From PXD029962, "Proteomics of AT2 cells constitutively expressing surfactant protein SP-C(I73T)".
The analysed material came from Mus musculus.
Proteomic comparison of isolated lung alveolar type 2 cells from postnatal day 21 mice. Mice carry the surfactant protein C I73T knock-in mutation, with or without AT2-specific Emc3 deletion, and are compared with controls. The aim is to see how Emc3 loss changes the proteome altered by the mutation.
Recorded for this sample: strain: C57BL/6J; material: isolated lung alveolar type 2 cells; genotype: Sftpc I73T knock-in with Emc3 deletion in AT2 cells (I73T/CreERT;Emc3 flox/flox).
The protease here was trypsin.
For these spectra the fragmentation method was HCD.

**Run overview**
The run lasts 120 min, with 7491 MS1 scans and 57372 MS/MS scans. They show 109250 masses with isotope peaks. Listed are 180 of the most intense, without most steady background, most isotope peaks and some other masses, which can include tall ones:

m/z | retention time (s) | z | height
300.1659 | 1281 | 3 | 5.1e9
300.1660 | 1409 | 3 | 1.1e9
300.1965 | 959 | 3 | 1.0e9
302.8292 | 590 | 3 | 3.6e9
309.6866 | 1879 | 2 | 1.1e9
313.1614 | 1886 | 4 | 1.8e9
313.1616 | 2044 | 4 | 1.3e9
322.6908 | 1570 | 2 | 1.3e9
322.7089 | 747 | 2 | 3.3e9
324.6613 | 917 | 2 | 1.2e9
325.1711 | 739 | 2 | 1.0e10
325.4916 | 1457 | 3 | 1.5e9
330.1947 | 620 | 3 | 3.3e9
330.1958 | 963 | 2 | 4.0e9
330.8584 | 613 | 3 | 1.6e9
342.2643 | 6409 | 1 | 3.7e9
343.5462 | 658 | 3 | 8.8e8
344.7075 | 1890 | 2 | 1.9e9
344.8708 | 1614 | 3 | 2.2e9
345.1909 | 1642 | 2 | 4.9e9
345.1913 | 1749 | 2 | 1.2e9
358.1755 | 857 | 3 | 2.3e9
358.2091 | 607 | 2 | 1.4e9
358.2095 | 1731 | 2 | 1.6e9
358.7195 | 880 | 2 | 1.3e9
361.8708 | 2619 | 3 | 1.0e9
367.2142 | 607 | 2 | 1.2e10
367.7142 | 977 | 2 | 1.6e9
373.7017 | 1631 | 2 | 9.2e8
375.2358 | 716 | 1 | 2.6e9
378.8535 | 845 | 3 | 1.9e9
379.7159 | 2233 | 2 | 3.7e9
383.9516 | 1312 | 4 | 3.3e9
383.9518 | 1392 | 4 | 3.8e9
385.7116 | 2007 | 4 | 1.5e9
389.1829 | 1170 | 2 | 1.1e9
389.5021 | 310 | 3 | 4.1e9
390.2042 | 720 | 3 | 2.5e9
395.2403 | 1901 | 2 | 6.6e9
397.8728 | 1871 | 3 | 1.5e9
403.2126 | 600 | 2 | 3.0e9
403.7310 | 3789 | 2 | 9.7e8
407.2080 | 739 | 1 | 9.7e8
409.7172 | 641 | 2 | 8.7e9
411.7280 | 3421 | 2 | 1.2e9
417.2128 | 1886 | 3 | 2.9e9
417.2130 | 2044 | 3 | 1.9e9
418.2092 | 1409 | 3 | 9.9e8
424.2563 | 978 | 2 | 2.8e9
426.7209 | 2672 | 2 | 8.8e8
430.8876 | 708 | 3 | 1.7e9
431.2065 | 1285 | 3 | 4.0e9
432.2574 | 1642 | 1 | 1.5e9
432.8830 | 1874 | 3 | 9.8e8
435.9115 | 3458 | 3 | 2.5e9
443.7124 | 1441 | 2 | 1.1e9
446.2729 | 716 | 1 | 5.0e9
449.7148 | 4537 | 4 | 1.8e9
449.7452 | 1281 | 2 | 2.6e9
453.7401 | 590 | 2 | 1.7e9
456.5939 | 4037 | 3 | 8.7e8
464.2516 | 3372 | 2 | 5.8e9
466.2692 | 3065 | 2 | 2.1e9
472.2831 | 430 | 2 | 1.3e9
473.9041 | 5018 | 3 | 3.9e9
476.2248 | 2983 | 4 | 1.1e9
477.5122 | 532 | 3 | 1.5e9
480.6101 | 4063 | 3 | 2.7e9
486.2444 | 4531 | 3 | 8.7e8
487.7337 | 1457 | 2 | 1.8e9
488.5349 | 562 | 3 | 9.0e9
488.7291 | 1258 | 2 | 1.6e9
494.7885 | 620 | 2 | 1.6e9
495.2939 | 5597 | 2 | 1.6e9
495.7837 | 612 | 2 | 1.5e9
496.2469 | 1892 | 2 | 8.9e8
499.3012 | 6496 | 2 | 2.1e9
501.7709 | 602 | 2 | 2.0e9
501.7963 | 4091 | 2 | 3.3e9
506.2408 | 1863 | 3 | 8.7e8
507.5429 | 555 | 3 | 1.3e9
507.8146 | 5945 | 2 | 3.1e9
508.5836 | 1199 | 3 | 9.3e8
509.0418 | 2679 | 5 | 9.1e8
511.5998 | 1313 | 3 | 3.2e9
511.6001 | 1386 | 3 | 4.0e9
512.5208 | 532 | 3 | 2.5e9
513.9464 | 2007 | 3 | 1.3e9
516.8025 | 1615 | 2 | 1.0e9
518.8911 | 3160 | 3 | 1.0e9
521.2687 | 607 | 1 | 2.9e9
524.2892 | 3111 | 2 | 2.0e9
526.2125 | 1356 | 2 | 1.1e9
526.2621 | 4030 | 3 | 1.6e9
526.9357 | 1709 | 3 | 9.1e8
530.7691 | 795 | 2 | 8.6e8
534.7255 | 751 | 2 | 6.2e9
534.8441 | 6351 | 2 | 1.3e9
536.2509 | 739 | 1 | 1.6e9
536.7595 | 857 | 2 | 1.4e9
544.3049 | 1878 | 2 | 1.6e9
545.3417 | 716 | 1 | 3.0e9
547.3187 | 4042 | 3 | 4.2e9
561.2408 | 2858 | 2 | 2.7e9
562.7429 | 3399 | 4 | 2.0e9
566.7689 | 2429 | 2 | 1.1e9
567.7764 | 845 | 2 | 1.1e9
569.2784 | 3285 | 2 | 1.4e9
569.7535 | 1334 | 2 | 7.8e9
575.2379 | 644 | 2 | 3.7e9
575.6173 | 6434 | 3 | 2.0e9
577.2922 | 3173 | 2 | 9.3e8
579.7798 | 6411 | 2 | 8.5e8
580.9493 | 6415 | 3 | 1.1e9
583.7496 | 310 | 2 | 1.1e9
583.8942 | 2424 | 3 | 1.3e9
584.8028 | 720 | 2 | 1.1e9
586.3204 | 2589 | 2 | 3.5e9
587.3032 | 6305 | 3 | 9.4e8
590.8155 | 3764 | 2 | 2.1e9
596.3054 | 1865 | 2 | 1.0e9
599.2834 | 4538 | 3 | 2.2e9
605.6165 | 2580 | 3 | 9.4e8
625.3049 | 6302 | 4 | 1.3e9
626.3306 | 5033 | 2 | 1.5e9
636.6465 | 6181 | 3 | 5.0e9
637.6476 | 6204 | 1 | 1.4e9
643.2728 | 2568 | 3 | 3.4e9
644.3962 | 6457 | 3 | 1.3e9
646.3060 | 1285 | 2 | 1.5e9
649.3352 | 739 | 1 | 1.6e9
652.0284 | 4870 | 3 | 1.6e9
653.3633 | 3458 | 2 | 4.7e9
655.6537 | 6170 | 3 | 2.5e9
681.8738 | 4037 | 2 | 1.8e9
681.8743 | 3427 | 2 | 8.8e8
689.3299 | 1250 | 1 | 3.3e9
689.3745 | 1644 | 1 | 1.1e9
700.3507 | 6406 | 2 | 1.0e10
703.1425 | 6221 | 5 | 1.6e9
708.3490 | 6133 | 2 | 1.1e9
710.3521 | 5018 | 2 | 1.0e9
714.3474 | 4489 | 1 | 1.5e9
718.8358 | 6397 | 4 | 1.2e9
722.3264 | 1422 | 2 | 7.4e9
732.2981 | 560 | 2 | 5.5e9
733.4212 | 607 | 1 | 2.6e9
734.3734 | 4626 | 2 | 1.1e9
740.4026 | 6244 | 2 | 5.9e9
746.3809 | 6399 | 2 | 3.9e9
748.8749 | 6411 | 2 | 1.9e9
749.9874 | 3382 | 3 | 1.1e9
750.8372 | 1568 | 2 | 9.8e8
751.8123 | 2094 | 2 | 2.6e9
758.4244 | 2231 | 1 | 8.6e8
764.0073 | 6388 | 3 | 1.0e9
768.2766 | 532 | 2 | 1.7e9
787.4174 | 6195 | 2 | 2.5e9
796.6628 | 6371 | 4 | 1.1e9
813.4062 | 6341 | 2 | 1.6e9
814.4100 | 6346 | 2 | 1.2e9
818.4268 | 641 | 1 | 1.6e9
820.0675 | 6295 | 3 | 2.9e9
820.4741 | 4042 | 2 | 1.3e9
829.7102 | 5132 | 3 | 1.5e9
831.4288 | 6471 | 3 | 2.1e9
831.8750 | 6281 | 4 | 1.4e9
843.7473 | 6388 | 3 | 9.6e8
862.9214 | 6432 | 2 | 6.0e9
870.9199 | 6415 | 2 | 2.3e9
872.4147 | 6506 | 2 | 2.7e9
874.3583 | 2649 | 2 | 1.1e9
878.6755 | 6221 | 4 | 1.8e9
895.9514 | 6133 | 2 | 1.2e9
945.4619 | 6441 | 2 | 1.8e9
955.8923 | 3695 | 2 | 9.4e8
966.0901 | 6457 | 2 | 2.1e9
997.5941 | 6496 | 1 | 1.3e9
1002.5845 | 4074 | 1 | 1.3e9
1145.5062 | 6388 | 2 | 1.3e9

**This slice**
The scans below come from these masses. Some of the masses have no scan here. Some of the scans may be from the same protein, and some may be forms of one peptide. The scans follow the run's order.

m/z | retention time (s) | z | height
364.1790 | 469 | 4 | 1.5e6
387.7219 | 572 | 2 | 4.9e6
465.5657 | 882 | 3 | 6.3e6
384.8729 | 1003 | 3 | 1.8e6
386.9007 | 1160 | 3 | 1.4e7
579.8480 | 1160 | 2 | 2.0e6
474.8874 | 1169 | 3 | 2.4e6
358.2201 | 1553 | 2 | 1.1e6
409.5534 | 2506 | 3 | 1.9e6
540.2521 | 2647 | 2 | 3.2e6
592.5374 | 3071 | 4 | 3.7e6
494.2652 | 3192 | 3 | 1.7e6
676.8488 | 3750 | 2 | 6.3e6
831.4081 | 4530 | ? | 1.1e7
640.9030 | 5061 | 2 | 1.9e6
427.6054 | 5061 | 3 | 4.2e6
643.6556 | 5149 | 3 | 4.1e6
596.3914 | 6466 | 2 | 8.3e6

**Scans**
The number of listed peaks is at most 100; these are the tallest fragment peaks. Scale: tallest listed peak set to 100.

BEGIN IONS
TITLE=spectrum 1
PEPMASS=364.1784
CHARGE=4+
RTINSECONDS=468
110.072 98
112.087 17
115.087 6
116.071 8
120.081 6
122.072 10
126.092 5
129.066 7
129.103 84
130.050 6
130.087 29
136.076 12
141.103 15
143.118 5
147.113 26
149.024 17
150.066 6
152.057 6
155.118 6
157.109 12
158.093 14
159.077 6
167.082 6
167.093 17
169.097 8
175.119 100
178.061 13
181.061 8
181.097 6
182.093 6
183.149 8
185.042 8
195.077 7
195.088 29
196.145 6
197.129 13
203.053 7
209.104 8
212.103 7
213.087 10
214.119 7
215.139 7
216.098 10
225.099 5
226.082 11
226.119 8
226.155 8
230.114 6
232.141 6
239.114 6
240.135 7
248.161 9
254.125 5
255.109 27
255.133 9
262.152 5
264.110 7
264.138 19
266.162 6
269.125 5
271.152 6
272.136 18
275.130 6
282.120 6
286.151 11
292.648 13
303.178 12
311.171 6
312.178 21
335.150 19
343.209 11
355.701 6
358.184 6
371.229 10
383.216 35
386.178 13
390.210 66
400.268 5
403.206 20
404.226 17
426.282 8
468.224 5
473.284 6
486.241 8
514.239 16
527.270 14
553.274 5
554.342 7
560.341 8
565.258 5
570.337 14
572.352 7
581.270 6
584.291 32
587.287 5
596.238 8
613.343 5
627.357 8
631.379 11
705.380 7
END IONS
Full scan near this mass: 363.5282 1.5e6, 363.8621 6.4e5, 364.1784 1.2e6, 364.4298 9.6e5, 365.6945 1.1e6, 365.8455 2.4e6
Fragment assignments:
  175.119 y1
  303.178 y2
  390.210 y3
  527.270 y4
  264.138 y4++
  584.291 y5
  292.648 y5++
  272.136 b2
  386.178 b3
  514.239 b4
  157.109 y1-H2O
  158.093 y1-NH3
  286.151 y2-NH3
  255.133 y4-H2O++
  254.125 b2-H2O
  255.109 b2-NH3
  358.184 a3
  486.241 a4
  264.110 internal GHS-H2O
  282.120 internal GHS
  110.072 imm. H
  112.087 imm. R-NH3
ID: DRNQNELGHSQR - 0.99
Protein: Sideroflexin-2 (Sfxn2, Q925N2)

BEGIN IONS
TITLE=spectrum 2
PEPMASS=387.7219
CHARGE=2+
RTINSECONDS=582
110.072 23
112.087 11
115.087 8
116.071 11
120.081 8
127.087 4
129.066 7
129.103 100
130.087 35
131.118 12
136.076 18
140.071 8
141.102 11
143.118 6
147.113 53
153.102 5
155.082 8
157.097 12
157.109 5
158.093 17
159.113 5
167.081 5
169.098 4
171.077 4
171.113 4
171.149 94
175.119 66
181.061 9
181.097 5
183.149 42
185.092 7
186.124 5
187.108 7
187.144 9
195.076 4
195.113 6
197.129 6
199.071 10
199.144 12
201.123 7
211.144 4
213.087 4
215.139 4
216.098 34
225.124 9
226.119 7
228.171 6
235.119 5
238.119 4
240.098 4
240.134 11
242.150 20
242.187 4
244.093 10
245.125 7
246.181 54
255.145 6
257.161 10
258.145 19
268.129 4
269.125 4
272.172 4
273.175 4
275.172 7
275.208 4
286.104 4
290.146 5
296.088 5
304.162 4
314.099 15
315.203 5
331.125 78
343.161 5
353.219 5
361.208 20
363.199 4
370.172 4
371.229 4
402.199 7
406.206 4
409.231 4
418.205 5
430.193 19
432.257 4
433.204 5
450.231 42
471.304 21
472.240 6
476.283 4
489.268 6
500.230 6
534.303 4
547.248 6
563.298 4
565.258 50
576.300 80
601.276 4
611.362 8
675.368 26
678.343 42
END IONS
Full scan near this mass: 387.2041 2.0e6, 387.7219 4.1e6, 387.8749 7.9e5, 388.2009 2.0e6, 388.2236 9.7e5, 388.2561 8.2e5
Fragment assignments:
  147.113 y1
  246.181 y2
  361.208 y3
  489.268 y4
  576.300 y5
  675.368 y6
  199.144 b2
  129.103 y1-H2O
  130.087 y1-NH3
  228.171 y2-H2O
  472.240 y4-NH3
  171.149 a2
  331.125 internal SQD
  343.161 internal QDV
  430.193 internal VSQD
ID: VVSQDVK - 0.99
Protein: TBC1 domain family member 8B (Tbc1d8b, A3KGB4)

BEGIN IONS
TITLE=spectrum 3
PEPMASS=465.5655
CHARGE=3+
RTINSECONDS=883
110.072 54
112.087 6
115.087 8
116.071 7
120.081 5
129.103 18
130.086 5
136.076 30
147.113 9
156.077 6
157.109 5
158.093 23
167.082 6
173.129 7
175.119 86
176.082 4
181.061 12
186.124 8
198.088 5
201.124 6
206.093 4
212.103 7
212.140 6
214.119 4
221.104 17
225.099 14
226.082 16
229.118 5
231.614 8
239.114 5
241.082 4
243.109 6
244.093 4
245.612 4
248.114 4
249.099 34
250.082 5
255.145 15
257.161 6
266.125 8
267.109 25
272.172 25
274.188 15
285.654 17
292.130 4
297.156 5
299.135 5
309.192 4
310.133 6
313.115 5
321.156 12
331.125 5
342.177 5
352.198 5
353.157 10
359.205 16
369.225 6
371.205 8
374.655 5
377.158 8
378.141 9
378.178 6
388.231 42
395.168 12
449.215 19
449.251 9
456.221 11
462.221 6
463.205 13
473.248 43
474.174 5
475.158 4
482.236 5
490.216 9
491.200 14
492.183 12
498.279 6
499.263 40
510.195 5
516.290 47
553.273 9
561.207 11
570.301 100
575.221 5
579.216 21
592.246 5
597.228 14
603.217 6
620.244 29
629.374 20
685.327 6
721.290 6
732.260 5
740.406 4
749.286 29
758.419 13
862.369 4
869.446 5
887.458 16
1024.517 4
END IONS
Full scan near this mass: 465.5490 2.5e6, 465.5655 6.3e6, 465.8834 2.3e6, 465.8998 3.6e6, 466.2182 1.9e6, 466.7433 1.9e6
Fragment assignments:
  175.119 y1
  274.188 y2
  388.231 y3
  516.290 y4
  629.374 y5
  758.419 y6
  887.458 y7
  1024.517 y8
  342.177 y8+++
  243.109 b2
  157.109 y1-H2O
  158.093 y1-NH3
  257.161 y2-NH3
  371.205 y3-NH3
  498.279 y4-H2O
  499.263 y4-NH3
  740.406 y6-H2O
  869.446 y7-H2O
  225.099 b2-H2O
  226.082 b2-NH3
  353.157 b3-H2O
  490.216 b4-H2O
  491.200 b4-NH3
  245.612 b4-H2O++
  620.244 b5-NH3
  310.133 b5-H2O++
  749.286 b6-NH3
  374.655 b6-H2O++
  862.369 b7-NH3
  186.124 internal NV-CO
  214.119 internal NV
  239.114 internal HE-CO
  249.099 internal HE-H2O
  266.125 internal QH
  267.109 internal HE
  377.158 internal QHE-H2O
  395.168 internal QHE
  110.072 imm. H
  112.087 imm. R-NH3
ID: QNQHEELQNVR - 0.99
Protein: Atlastin-2 (Atl2, Q6PA06)

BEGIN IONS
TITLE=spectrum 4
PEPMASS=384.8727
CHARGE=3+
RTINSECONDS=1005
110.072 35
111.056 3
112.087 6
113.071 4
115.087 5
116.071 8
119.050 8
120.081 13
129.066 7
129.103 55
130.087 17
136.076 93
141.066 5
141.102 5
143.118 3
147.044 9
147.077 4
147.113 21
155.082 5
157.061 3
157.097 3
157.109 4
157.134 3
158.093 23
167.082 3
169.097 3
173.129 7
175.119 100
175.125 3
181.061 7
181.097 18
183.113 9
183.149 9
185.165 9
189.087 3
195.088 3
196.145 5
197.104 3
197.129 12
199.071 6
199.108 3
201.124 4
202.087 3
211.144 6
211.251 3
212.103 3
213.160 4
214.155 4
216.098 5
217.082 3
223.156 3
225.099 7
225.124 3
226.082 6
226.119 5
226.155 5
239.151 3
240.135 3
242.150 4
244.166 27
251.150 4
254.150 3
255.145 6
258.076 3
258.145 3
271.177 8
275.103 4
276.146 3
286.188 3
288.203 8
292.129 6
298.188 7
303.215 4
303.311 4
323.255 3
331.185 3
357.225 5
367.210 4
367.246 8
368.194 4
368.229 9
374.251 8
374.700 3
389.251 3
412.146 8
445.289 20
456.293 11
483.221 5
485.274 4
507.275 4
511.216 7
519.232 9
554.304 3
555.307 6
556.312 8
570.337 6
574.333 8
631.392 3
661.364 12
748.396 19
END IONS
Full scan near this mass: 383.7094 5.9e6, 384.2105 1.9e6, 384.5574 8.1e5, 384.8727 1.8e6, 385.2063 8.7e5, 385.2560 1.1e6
Fragment assignments:
  175.119 y1
  303.215 y2
  374.251 y3
  445.289 y4
  574.333 y5
  661.364 y6
  331.185 y6++
  748.396 y7
  374.700 y7++
  292.129 b2
  157.109 y1-H2O
  158.093 y1-NH3
  286.188 y2-NH3
  357.225 y3-NH3
  275.103 b2-NH3
  271.177 internal AAK
  112.087 imm. R-NH3
  136.076 imm. Y
ID: YQLSSEAAKR - 0.99
Protein: Vacuolar protein sorting-associated protein 45 (Vps45, P97390)

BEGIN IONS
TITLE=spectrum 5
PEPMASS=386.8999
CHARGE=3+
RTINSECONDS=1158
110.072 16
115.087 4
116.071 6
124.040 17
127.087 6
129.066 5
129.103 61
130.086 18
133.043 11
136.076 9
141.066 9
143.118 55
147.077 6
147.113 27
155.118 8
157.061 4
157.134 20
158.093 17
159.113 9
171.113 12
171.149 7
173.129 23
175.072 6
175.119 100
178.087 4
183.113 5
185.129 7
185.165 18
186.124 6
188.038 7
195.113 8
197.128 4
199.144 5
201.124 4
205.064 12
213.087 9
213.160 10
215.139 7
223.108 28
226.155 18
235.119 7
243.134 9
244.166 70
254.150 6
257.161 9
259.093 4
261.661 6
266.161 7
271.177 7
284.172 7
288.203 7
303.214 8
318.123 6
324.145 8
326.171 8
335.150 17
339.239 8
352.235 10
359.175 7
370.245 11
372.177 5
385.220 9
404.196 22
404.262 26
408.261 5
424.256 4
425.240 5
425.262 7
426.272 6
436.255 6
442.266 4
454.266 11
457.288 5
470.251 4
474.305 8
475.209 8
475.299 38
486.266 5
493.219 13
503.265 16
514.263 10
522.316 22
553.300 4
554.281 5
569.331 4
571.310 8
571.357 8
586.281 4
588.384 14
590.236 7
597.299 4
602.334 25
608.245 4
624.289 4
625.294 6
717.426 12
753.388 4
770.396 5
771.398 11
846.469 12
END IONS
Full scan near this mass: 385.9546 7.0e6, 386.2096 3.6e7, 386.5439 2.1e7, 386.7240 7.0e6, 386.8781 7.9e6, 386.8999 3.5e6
Fragment assignments:
  175.119 y1
  303.214 y2
  404.262 y3
  475.299 y4
  588.384 y5
  717.426 y6
  846.469 y7
  442.266 b4
  571.310 b5
  158.093 y1-NH3
  457.288 y4-H2O
  571.357 y5-NH3
  183.113 b2-NH3
  424.256 b4-H2O
  425.240 b4-NH3
  553.300 b5-H2O
  554.281 b5-NH3
  372.177 internal LEE
ID: KALEELATKR - 0.99
Protein: Tubulin polymerization-promoting protein family member 3 (Tppp3, Q9CRB6)

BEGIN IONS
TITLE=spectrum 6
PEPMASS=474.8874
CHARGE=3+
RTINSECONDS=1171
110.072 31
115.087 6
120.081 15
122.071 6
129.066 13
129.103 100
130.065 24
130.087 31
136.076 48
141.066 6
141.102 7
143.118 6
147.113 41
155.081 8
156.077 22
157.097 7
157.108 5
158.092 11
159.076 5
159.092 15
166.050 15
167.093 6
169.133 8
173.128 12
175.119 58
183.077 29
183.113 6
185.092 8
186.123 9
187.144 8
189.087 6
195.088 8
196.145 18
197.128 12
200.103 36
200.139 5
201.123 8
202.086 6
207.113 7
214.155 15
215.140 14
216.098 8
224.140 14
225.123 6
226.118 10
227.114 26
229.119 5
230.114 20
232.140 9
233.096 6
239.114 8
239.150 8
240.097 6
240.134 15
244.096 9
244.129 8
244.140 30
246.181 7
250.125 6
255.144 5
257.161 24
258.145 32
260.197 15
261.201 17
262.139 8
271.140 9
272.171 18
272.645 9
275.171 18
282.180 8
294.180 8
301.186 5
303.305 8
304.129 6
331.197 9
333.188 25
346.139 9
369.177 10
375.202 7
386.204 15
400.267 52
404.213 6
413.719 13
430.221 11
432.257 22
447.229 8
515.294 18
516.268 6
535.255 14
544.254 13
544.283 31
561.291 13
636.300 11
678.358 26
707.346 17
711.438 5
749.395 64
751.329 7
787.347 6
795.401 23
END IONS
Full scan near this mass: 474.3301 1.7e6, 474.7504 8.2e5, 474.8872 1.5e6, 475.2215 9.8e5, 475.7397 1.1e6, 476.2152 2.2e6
Fragment assignments:
  147.113 y1
  275.171 y2
  404.213 y3
  535.255 y4
  636.300 y5
  751.329 y6
  244.140 b2
  430.221 b3
  787.347 b6
  129.103 y1-H2O
  130.087 y1-NH3
  257.161 y2-H2O
  258.145 y2-NH3
  386.204 y3-H2O
  227.114 b2-NH3
  159.092 imm. W
ID: SRWNQDTMEQK - 0.99
Protein: Splicing factor 1 (Sf1, Q64213)

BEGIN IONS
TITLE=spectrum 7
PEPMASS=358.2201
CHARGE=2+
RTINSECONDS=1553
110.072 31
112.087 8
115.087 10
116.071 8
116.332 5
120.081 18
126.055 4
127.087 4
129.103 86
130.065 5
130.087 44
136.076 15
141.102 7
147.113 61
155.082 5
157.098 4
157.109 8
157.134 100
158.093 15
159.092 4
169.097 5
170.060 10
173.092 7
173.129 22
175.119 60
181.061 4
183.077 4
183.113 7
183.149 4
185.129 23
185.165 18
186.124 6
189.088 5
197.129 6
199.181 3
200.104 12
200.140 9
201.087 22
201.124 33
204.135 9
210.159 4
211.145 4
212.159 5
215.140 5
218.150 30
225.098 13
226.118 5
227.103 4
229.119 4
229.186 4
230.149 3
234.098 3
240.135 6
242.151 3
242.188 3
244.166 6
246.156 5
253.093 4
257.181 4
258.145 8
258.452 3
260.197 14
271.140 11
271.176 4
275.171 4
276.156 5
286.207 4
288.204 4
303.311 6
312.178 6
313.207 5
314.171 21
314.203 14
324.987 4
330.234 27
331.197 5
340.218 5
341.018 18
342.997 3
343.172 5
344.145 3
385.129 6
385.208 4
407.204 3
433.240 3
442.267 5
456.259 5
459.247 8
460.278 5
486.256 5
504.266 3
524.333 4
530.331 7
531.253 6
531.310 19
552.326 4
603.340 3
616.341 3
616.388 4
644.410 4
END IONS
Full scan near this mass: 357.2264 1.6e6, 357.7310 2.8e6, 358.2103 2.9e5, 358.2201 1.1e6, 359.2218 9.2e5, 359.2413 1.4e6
Fragment assignments: none
ID: unknown

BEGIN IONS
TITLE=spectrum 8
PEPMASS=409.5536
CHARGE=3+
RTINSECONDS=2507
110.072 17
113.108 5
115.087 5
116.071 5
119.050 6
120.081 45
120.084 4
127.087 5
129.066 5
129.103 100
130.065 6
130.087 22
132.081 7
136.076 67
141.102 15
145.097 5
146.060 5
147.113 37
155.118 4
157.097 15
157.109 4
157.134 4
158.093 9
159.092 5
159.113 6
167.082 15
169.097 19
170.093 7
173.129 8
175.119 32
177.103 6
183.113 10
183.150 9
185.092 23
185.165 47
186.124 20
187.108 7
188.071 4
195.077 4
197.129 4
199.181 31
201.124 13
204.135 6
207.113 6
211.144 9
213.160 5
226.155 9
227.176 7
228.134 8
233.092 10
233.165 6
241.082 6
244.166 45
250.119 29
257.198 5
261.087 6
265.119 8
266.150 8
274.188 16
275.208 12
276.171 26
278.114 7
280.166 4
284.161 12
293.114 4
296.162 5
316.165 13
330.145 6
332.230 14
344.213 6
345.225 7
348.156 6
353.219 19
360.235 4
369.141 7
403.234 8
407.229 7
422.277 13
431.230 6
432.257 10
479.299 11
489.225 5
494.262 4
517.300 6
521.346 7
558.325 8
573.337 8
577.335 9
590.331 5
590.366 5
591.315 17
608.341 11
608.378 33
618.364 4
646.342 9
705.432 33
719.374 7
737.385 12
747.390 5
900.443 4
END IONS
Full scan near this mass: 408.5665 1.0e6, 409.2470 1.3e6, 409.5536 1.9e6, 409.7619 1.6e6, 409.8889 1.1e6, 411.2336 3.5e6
Fragment assignments:
  147.113 y1
  275.208 y2
  422.277 y3
  608.341 y4
  737.385 y5
  900.443 y6
  213.160 b2
  129.103 y1-H2O
  130.087 y1-NH3
  257.198 y2-H2O
  590.331 y4-H2O
  591.315 y4-NH3
  296.162 y4-NH3++
  719.374 y5-H2O
  185.165 a2
  120.081 imm. F
  136.076 imm. Y
ID: VINYEE(cam)FKK - 0.50; VINYEEFK(cam)K - 0.25; none of these - 0.25
Protein: Tubulin polymerization-promoting protein family member 3 (Tppp3, Q9CRB6), if the peptide is right

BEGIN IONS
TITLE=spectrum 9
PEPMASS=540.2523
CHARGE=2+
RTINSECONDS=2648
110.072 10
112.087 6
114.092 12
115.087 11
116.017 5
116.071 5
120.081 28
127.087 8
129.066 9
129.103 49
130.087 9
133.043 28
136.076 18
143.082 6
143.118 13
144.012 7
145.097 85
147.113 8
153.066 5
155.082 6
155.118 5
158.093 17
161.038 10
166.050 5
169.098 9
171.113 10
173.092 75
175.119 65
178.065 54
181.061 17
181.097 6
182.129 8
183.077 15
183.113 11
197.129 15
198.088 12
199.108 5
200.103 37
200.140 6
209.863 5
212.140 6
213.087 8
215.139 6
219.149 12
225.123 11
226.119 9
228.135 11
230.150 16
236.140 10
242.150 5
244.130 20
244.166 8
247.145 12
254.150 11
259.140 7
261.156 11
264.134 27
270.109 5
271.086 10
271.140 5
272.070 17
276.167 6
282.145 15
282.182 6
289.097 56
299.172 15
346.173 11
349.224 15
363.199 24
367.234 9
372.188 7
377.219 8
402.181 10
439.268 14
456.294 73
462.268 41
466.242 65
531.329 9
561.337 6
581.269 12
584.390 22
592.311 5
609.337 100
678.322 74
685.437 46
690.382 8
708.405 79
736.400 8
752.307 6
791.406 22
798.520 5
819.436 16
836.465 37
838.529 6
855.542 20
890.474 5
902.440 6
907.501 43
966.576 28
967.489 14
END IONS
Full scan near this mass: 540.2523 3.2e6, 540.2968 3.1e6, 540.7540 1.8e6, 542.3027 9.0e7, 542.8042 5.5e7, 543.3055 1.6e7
Fragment assignments:
  175.119 y1
  466.242 y4
  581.269 y5
  678.322 y6
  791.406 y7
  289.097 b2
  402.181 b3
  158.093 y1-NH3
  902.440 y8-NH3
  271.086 b2-H2O
  272.070 b2-NH3
  133.043 a1
  270.109 internal PDG
  112.087 imm. R-NH3
  120.081 imm. F
ID: C(cam)QLPDGSFR - 0.99
Protein: U5 small nuclear ribonucleoprotein 200 kDa helicase (Snrnp200, Q6P4T2)
Another precursor seems to contribute: TAAQVFVSTR, 2+, precursor 540.30. Ions: b2 173.092, b3 244.130, y2 276.167, y3 363.199, b4 372.188, y4 462.268, y5 609.337, y6 708.405, y7 836.465, y8 907.501

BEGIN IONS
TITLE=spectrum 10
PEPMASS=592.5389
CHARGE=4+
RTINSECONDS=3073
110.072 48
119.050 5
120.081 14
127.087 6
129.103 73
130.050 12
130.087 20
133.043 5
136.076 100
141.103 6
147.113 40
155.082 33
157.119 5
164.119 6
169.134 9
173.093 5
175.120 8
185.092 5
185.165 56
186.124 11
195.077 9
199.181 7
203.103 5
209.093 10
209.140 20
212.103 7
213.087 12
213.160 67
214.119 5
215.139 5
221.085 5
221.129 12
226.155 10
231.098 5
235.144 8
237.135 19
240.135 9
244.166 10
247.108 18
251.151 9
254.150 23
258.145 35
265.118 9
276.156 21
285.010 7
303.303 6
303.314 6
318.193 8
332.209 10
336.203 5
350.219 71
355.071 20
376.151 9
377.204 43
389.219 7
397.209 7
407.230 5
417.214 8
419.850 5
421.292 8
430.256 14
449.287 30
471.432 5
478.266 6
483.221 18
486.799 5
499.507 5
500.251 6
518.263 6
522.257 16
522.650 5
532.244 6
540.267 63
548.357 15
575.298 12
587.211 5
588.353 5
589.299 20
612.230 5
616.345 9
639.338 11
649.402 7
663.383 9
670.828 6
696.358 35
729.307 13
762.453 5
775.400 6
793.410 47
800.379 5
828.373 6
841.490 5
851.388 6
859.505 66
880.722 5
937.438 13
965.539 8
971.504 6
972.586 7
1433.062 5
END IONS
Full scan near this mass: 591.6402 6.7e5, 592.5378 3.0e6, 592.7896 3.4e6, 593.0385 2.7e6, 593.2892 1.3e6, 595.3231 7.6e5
Fragment assignments: none
ID: no reliable match

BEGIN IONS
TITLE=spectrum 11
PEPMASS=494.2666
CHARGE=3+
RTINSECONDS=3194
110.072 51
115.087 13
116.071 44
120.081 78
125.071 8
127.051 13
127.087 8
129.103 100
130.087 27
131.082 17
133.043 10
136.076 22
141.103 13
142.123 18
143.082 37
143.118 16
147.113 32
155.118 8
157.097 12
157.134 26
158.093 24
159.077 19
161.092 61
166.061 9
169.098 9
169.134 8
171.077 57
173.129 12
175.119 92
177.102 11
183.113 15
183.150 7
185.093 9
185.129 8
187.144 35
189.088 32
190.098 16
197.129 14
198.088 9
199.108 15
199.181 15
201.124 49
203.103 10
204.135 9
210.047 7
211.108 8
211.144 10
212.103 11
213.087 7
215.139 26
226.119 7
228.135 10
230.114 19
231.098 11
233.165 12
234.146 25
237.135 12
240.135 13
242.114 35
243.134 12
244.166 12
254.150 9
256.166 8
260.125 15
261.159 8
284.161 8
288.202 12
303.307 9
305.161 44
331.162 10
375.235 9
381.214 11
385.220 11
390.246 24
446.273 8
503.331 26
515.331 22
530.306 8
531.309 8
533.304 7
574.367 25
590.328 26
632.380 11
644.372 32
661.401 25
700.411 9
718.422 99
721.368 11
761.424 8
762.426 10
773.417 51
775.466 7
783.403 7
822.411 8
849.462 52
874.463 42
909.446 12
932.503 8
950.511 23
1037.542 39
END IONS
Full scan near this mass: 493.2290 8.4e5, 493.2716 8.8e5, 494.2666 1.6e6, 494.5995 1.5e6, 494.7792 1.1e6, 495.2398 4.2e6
Fragment assignments:
  147.113 y1
  390.246 y3
  503.331 y4
  574.367 y5
  661.401 y6
  718.422 y7
  849.462 y8
  950.511 y9
  1037.542 y10
  189.088 b2
  260.125 b3
  331.162 b4
  129.103 y1-H2O
  130.087 y1-NH3
  644.372 y6-NH3
  700.411 y7-H2O
  932.503 y9-H2O
  171.077 b2-H2O
  242.114 b3-H2O
  161.092 a2
  212.103 internal SAA-H2O
  230.114 internal SAA
  256.166 internal AAL
ID: TSAALSTMGSAISRK - 0.99
Protein: Tumor protein D54 (Tpd52l2, Q9CYZ2)

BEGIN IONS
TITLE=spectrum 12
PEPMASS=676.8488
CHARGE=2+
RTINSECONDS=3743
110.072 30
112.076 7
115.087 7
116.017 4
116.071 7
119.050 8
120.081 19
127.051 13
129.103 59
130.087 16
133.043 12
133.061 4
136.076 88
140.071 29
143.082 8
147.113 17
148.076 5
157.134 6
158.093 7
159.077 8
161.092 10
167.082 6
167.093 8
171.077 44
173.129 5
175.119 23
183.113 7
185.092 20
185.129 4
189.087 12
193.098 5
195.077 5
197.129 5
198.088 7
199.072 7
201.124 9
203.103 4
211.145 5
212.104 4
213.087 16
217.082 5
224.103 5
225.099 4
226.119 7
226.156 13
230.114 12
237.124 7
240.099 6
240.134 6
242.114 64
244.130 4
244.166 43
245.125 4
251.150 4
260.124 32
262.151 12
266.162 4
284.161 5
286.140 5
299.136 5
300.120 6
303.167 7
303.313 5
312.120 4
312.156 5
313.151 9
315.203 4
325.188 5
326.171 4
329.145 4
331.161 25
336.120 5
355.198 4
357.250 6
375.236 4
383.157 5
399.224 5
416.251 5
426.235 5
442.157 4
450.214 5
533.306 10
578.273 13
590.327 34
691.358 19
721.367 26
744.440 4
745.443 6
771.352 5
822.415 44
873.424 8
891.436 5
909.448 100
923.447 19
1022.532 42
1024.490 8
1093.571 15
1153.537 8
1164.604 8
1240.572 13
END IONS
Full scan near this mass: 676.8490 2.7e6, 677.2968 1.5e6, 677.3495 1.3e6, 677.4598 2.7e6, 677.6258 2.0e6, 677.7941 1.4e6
Compared with scan 11, this peptide measures about 128.09 Da lighter. Shared peaks include that scan's b2, b3 and b4. Moved by the same mass: that scan's y3 to 262.151 (y2 here), y4 to 375.236 (y3 here), y6 to 533.306 (y5 here), y7 to 590.327 (y6 here), y8 to 721.367 (y7 here).
Fragment assignments:
  175.119 y1
  262.151 y2
  375.236 y3
  533.306 y5
  590.327 y6
  721.367 y7
  822.415 y8
  909.448 y9
  1022.532 y10
  1093.571 y11
  1164.604 y12
  189.087 b2
  260.124 b3
  331.161 b4
  158.093 y1-NH3
  245.125 y2-NH3
  891.436 y9-H2O
  171.077 b2-H2O
  242.114 b3-H2O
  313.151 b4-H2O
  426.235 b5-H2O
  161.092 a2
  303.167 a4
  115.087 internal AA-CO
  143.082 internal AA
  157.134 internal AL-CO
  159.077 internal SA
  173.129 internal LS-CO
  183.113 internal LS-H2O
  185.129 internal AL
  201.124 internal LS
  212.104 internal SAA-H2O
  230.114 internal SAA
ID: TSAALSTMGSAISR - 0.99
Protein: Tumor protein D54 (Tpd52l2, Q9CYZ2)

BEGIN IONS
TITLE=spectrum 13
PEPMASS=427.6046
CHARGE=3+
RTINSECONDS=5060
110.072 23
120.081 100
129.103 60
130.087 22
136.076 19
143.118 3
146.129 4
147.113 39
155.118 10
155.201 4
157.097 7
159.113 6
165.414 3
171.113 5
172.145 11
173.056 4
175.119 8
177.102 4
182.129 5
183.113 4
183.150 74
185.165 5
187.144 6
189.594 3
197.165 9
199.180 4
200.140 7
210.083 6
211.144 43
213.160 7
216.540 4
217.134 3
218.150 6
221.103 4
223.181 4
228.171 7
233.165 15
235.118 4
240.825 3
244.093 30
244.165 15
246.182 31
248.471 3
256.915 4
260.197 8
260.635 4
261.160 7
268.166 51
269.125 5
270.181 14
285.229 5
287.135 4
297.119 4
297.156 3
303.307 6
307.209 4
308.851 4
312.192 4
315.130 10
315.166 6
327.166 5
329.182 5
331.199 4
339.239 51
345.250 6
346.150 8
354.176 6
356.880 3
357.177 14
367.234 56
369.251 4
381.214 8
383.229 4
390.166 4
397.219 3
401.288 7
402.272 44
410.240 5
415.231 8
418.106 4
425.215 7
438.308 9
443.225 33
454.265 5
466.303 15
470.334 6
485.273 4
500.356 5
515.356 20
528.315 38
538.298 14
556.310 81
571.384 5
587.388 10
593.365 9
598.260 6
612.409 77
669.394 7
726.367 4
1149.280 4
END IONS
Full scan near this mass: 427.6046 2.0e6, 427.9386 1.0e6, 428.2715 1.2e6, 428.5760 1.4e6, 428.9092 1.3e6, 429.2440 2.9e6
Fragment assignments:
  147.113 y1
  246.182 y2
  345.250 y3
  402.272 y4
  515.356 y5
  612.409 y6
  200.140 b2
  315.166 b3
  443.225 b5
  556.310 b6
  669.394 b7
  129.103 y1-H2O
  130.087 y1-NH3
  228.171 y2-H2O
  182.129 b2-H2O
  183.113 b2-NH3
  297.156 b3-H2O
  354.176 b4-H2O
  425.215 b5-H2O
  538.298 b6-H2O
  172.145 a2
  415.231 a5
  528.315 a6
  244.093 internal ADG
  268.166 internal PIG
  270.181 internal IGV
  315.130 internal ADGA
  357.177 internal DGAL
  367.234 internal PIGV
  369.251 internal IGVV
  466.303 internal PIGVV
ID: KADGALLPIGVVK - 0.99
Protein: Intercellular adhesion molecule 1 (Icam1, P13597)
Another precursor seems to contribute: HPEYAVSVLLR, 3+, precursor 428.58. Ions: y1 175.119, b2 235.118, y3 401.288, y4 500.356, y5 587.388, b5 598.260

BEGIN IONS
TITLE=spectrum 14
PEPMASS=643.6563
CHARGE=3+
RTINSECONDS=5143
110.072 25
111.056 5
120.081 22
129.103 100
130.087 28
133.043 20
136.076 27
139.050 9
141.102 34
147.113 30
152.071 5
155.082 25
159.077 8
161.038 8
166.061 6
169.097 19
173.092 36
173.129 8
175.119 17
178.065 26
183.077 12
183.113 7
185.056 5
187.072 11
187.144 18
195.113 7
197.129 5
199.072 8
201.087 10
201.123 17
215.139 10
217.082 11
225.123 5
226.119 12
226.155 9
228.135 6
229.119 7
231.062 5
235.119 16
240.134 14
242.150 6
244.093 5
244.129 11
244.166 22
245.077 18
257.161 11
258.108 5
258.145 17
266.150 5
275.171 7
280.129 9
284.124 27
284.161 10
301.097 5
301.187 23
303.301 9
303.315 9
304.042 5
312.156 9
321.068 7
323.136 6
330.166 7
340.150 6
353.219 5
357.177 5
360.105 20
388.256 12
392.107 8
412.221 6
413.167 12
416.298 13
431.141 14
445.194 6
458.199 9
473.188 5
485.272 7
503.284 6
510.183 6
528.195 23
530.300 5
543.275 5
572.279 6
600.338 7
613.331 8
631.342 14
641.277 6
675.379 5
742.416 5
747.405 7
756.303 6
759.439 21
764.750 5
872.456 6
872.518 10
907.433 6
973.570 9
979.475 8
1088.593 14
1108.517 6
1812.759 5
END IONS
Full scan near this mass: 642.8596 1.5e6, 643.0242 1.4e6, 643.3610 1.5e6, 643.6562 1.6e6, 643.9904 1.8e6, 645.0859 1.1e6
Fragment assignments:
  147.113 y1
  275.171 y2
  388.256 y3
  503.284 y4
  631.342 y5
  759.439 y6
  872.518 y7
  973.570 y8
  1088.593 y9
  201.087 b2
  129.103 y1-H2O
  130.087 y1-NH3
  257.161 y2-H2O
  258.145 y2-NH3
  485.272 y4-H2O
  613.331 y5-H2O
  742.416 y6-NH3
  183.077 b2-H2O
  280.129 b3-H2O
  173.092 a2
  240.134 internal APA
  284.124 internal PAD
  312.156 internal IDT-H2O
  330.166 internal IDT
  357.177 internal QDL
  360.105 internal DED
  413.167 internal PADE
  431.141 internal ADED
  445.194 internal DIDT
  473.188 internal DEDI
  528.195 internal PADED
  641.277 internal PADEDI
ID: EAPADEDIDTLKQDLQK - 0.99
Protein: Ankycorbin (Rai14, Q9EP71)

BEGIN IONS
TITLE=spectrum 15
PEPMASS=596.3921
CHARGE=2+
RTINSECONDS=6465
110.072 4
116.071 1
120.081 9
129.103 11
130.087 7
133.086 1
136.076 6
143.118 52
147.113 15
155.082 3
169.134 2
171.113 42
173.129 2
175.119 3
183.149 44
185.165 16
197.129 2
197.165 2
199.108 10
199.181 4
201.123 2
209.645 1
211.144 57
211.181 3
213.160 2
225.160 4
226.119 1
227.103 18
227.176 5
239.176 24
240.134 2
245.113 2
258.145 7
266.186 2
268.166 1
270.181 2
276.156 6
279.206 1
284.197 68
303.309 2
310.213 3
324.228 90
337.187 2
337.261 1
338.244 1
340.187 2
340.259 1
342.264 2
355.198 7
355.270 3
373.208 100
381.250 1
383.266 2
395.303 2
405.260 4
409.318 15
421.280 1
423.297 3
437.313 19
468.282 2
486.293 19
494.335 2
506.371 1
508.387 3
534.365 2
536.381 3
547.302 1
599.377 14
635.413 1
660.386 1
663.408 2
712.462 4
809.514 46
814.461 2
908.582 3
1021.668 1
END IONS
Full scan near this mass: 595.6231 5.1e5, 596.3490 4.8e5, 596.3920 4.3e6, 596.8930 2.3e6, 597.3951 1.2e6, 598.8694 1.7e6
Fragment assignments:
  147.113 y1
  276.156 y2
  373.208 y3
  486.293 y4
  599.377 y5
  712.462 y6
  809.514 y7
  405.260 y7++
  908.582 y8
  1021.668 y9
  171.113 b2
  284.197 b3
  383.266 b4
  129.103 y1-H2O
  130.087 y1-NH3
  258.145 y2-H2O
  355.198 y3-H2O
  468.282 y4-H2O
  266.186 b3-H2O
  143.118 a2
  355.270 a4
  169.134 internal VP-CO
  183.149 internal PI-CO
  185.165 internal LV-CO
  197.129 internal VP
  199.108 internal PE-CO
  199.181 internal LL-CO
  211.144 internal PI
  213.160 internal LV
  227.103 internal PE
  227.176 internal LL
  310.213 internal LVP
  324.228 internal PIL
  340.187 internal LPE
  340.259 internal ILL
  423.297 internal LLVP
  437.313 internal PILL
  534.365 internal PILLP
  663.408 internal PILLPE
ID: GLLVPILLPEK - 0.99
Protein: Mannose-P-dolichol utilization defect 1 protein (Mpdu1, Q9R0Q9)

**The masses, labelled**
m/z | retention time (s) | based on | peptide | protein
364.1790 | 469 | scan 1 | DRNQNELGHSQR | Sfxn2
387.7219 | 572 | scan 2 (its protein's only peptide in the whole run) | VVSQDVK | Tbc1d8b (rests on one peptide)
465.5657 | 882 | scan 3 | QNQHEELQNVR | Atl2
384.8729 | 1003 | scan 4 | YQLSSEAAKR | Vps45
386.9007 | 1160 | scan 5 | KALEELATKR | Tppp3
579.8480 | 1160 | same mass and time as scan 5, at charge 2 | KALEELATKR | Tppp3
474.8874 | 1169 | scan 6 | SRWNQDTMEQK | Sf1
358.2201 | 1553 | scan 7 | not assigned | -
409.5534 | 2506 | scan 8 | VINYEE(cam)FKK (only a guess) | Tppp3, if the peptide is right
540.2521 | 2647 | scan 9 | C(cam)QLPDGSFR | Snrnp200
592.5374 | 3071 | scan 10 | not assigned | -
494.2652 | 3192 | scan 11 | TSAALSTMGSAISRK | Tpd52l2
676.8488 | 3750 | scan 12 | TSAALSTMGSAISR | Tpd52l2
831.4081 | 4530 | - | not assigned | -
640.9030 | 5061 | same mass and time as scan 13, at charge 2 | KADGALLPIGVVK | Icam1
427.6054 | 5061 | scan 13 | KADGALLPIGVVK | Icam1
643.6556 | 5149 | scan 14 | EAPADEDIDTLKQDLQK | Rai14
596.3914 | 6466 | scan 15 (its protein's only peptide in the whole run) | GLLVPILLPEK | Mpdu1 (rests on one peptide)

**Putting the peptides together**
- Scans 11 and 12: 2 peptides of Tumor protein D54 (Tpd52l2, Q9CYZ2). These scans cover residues 140-154 of its 220 residues.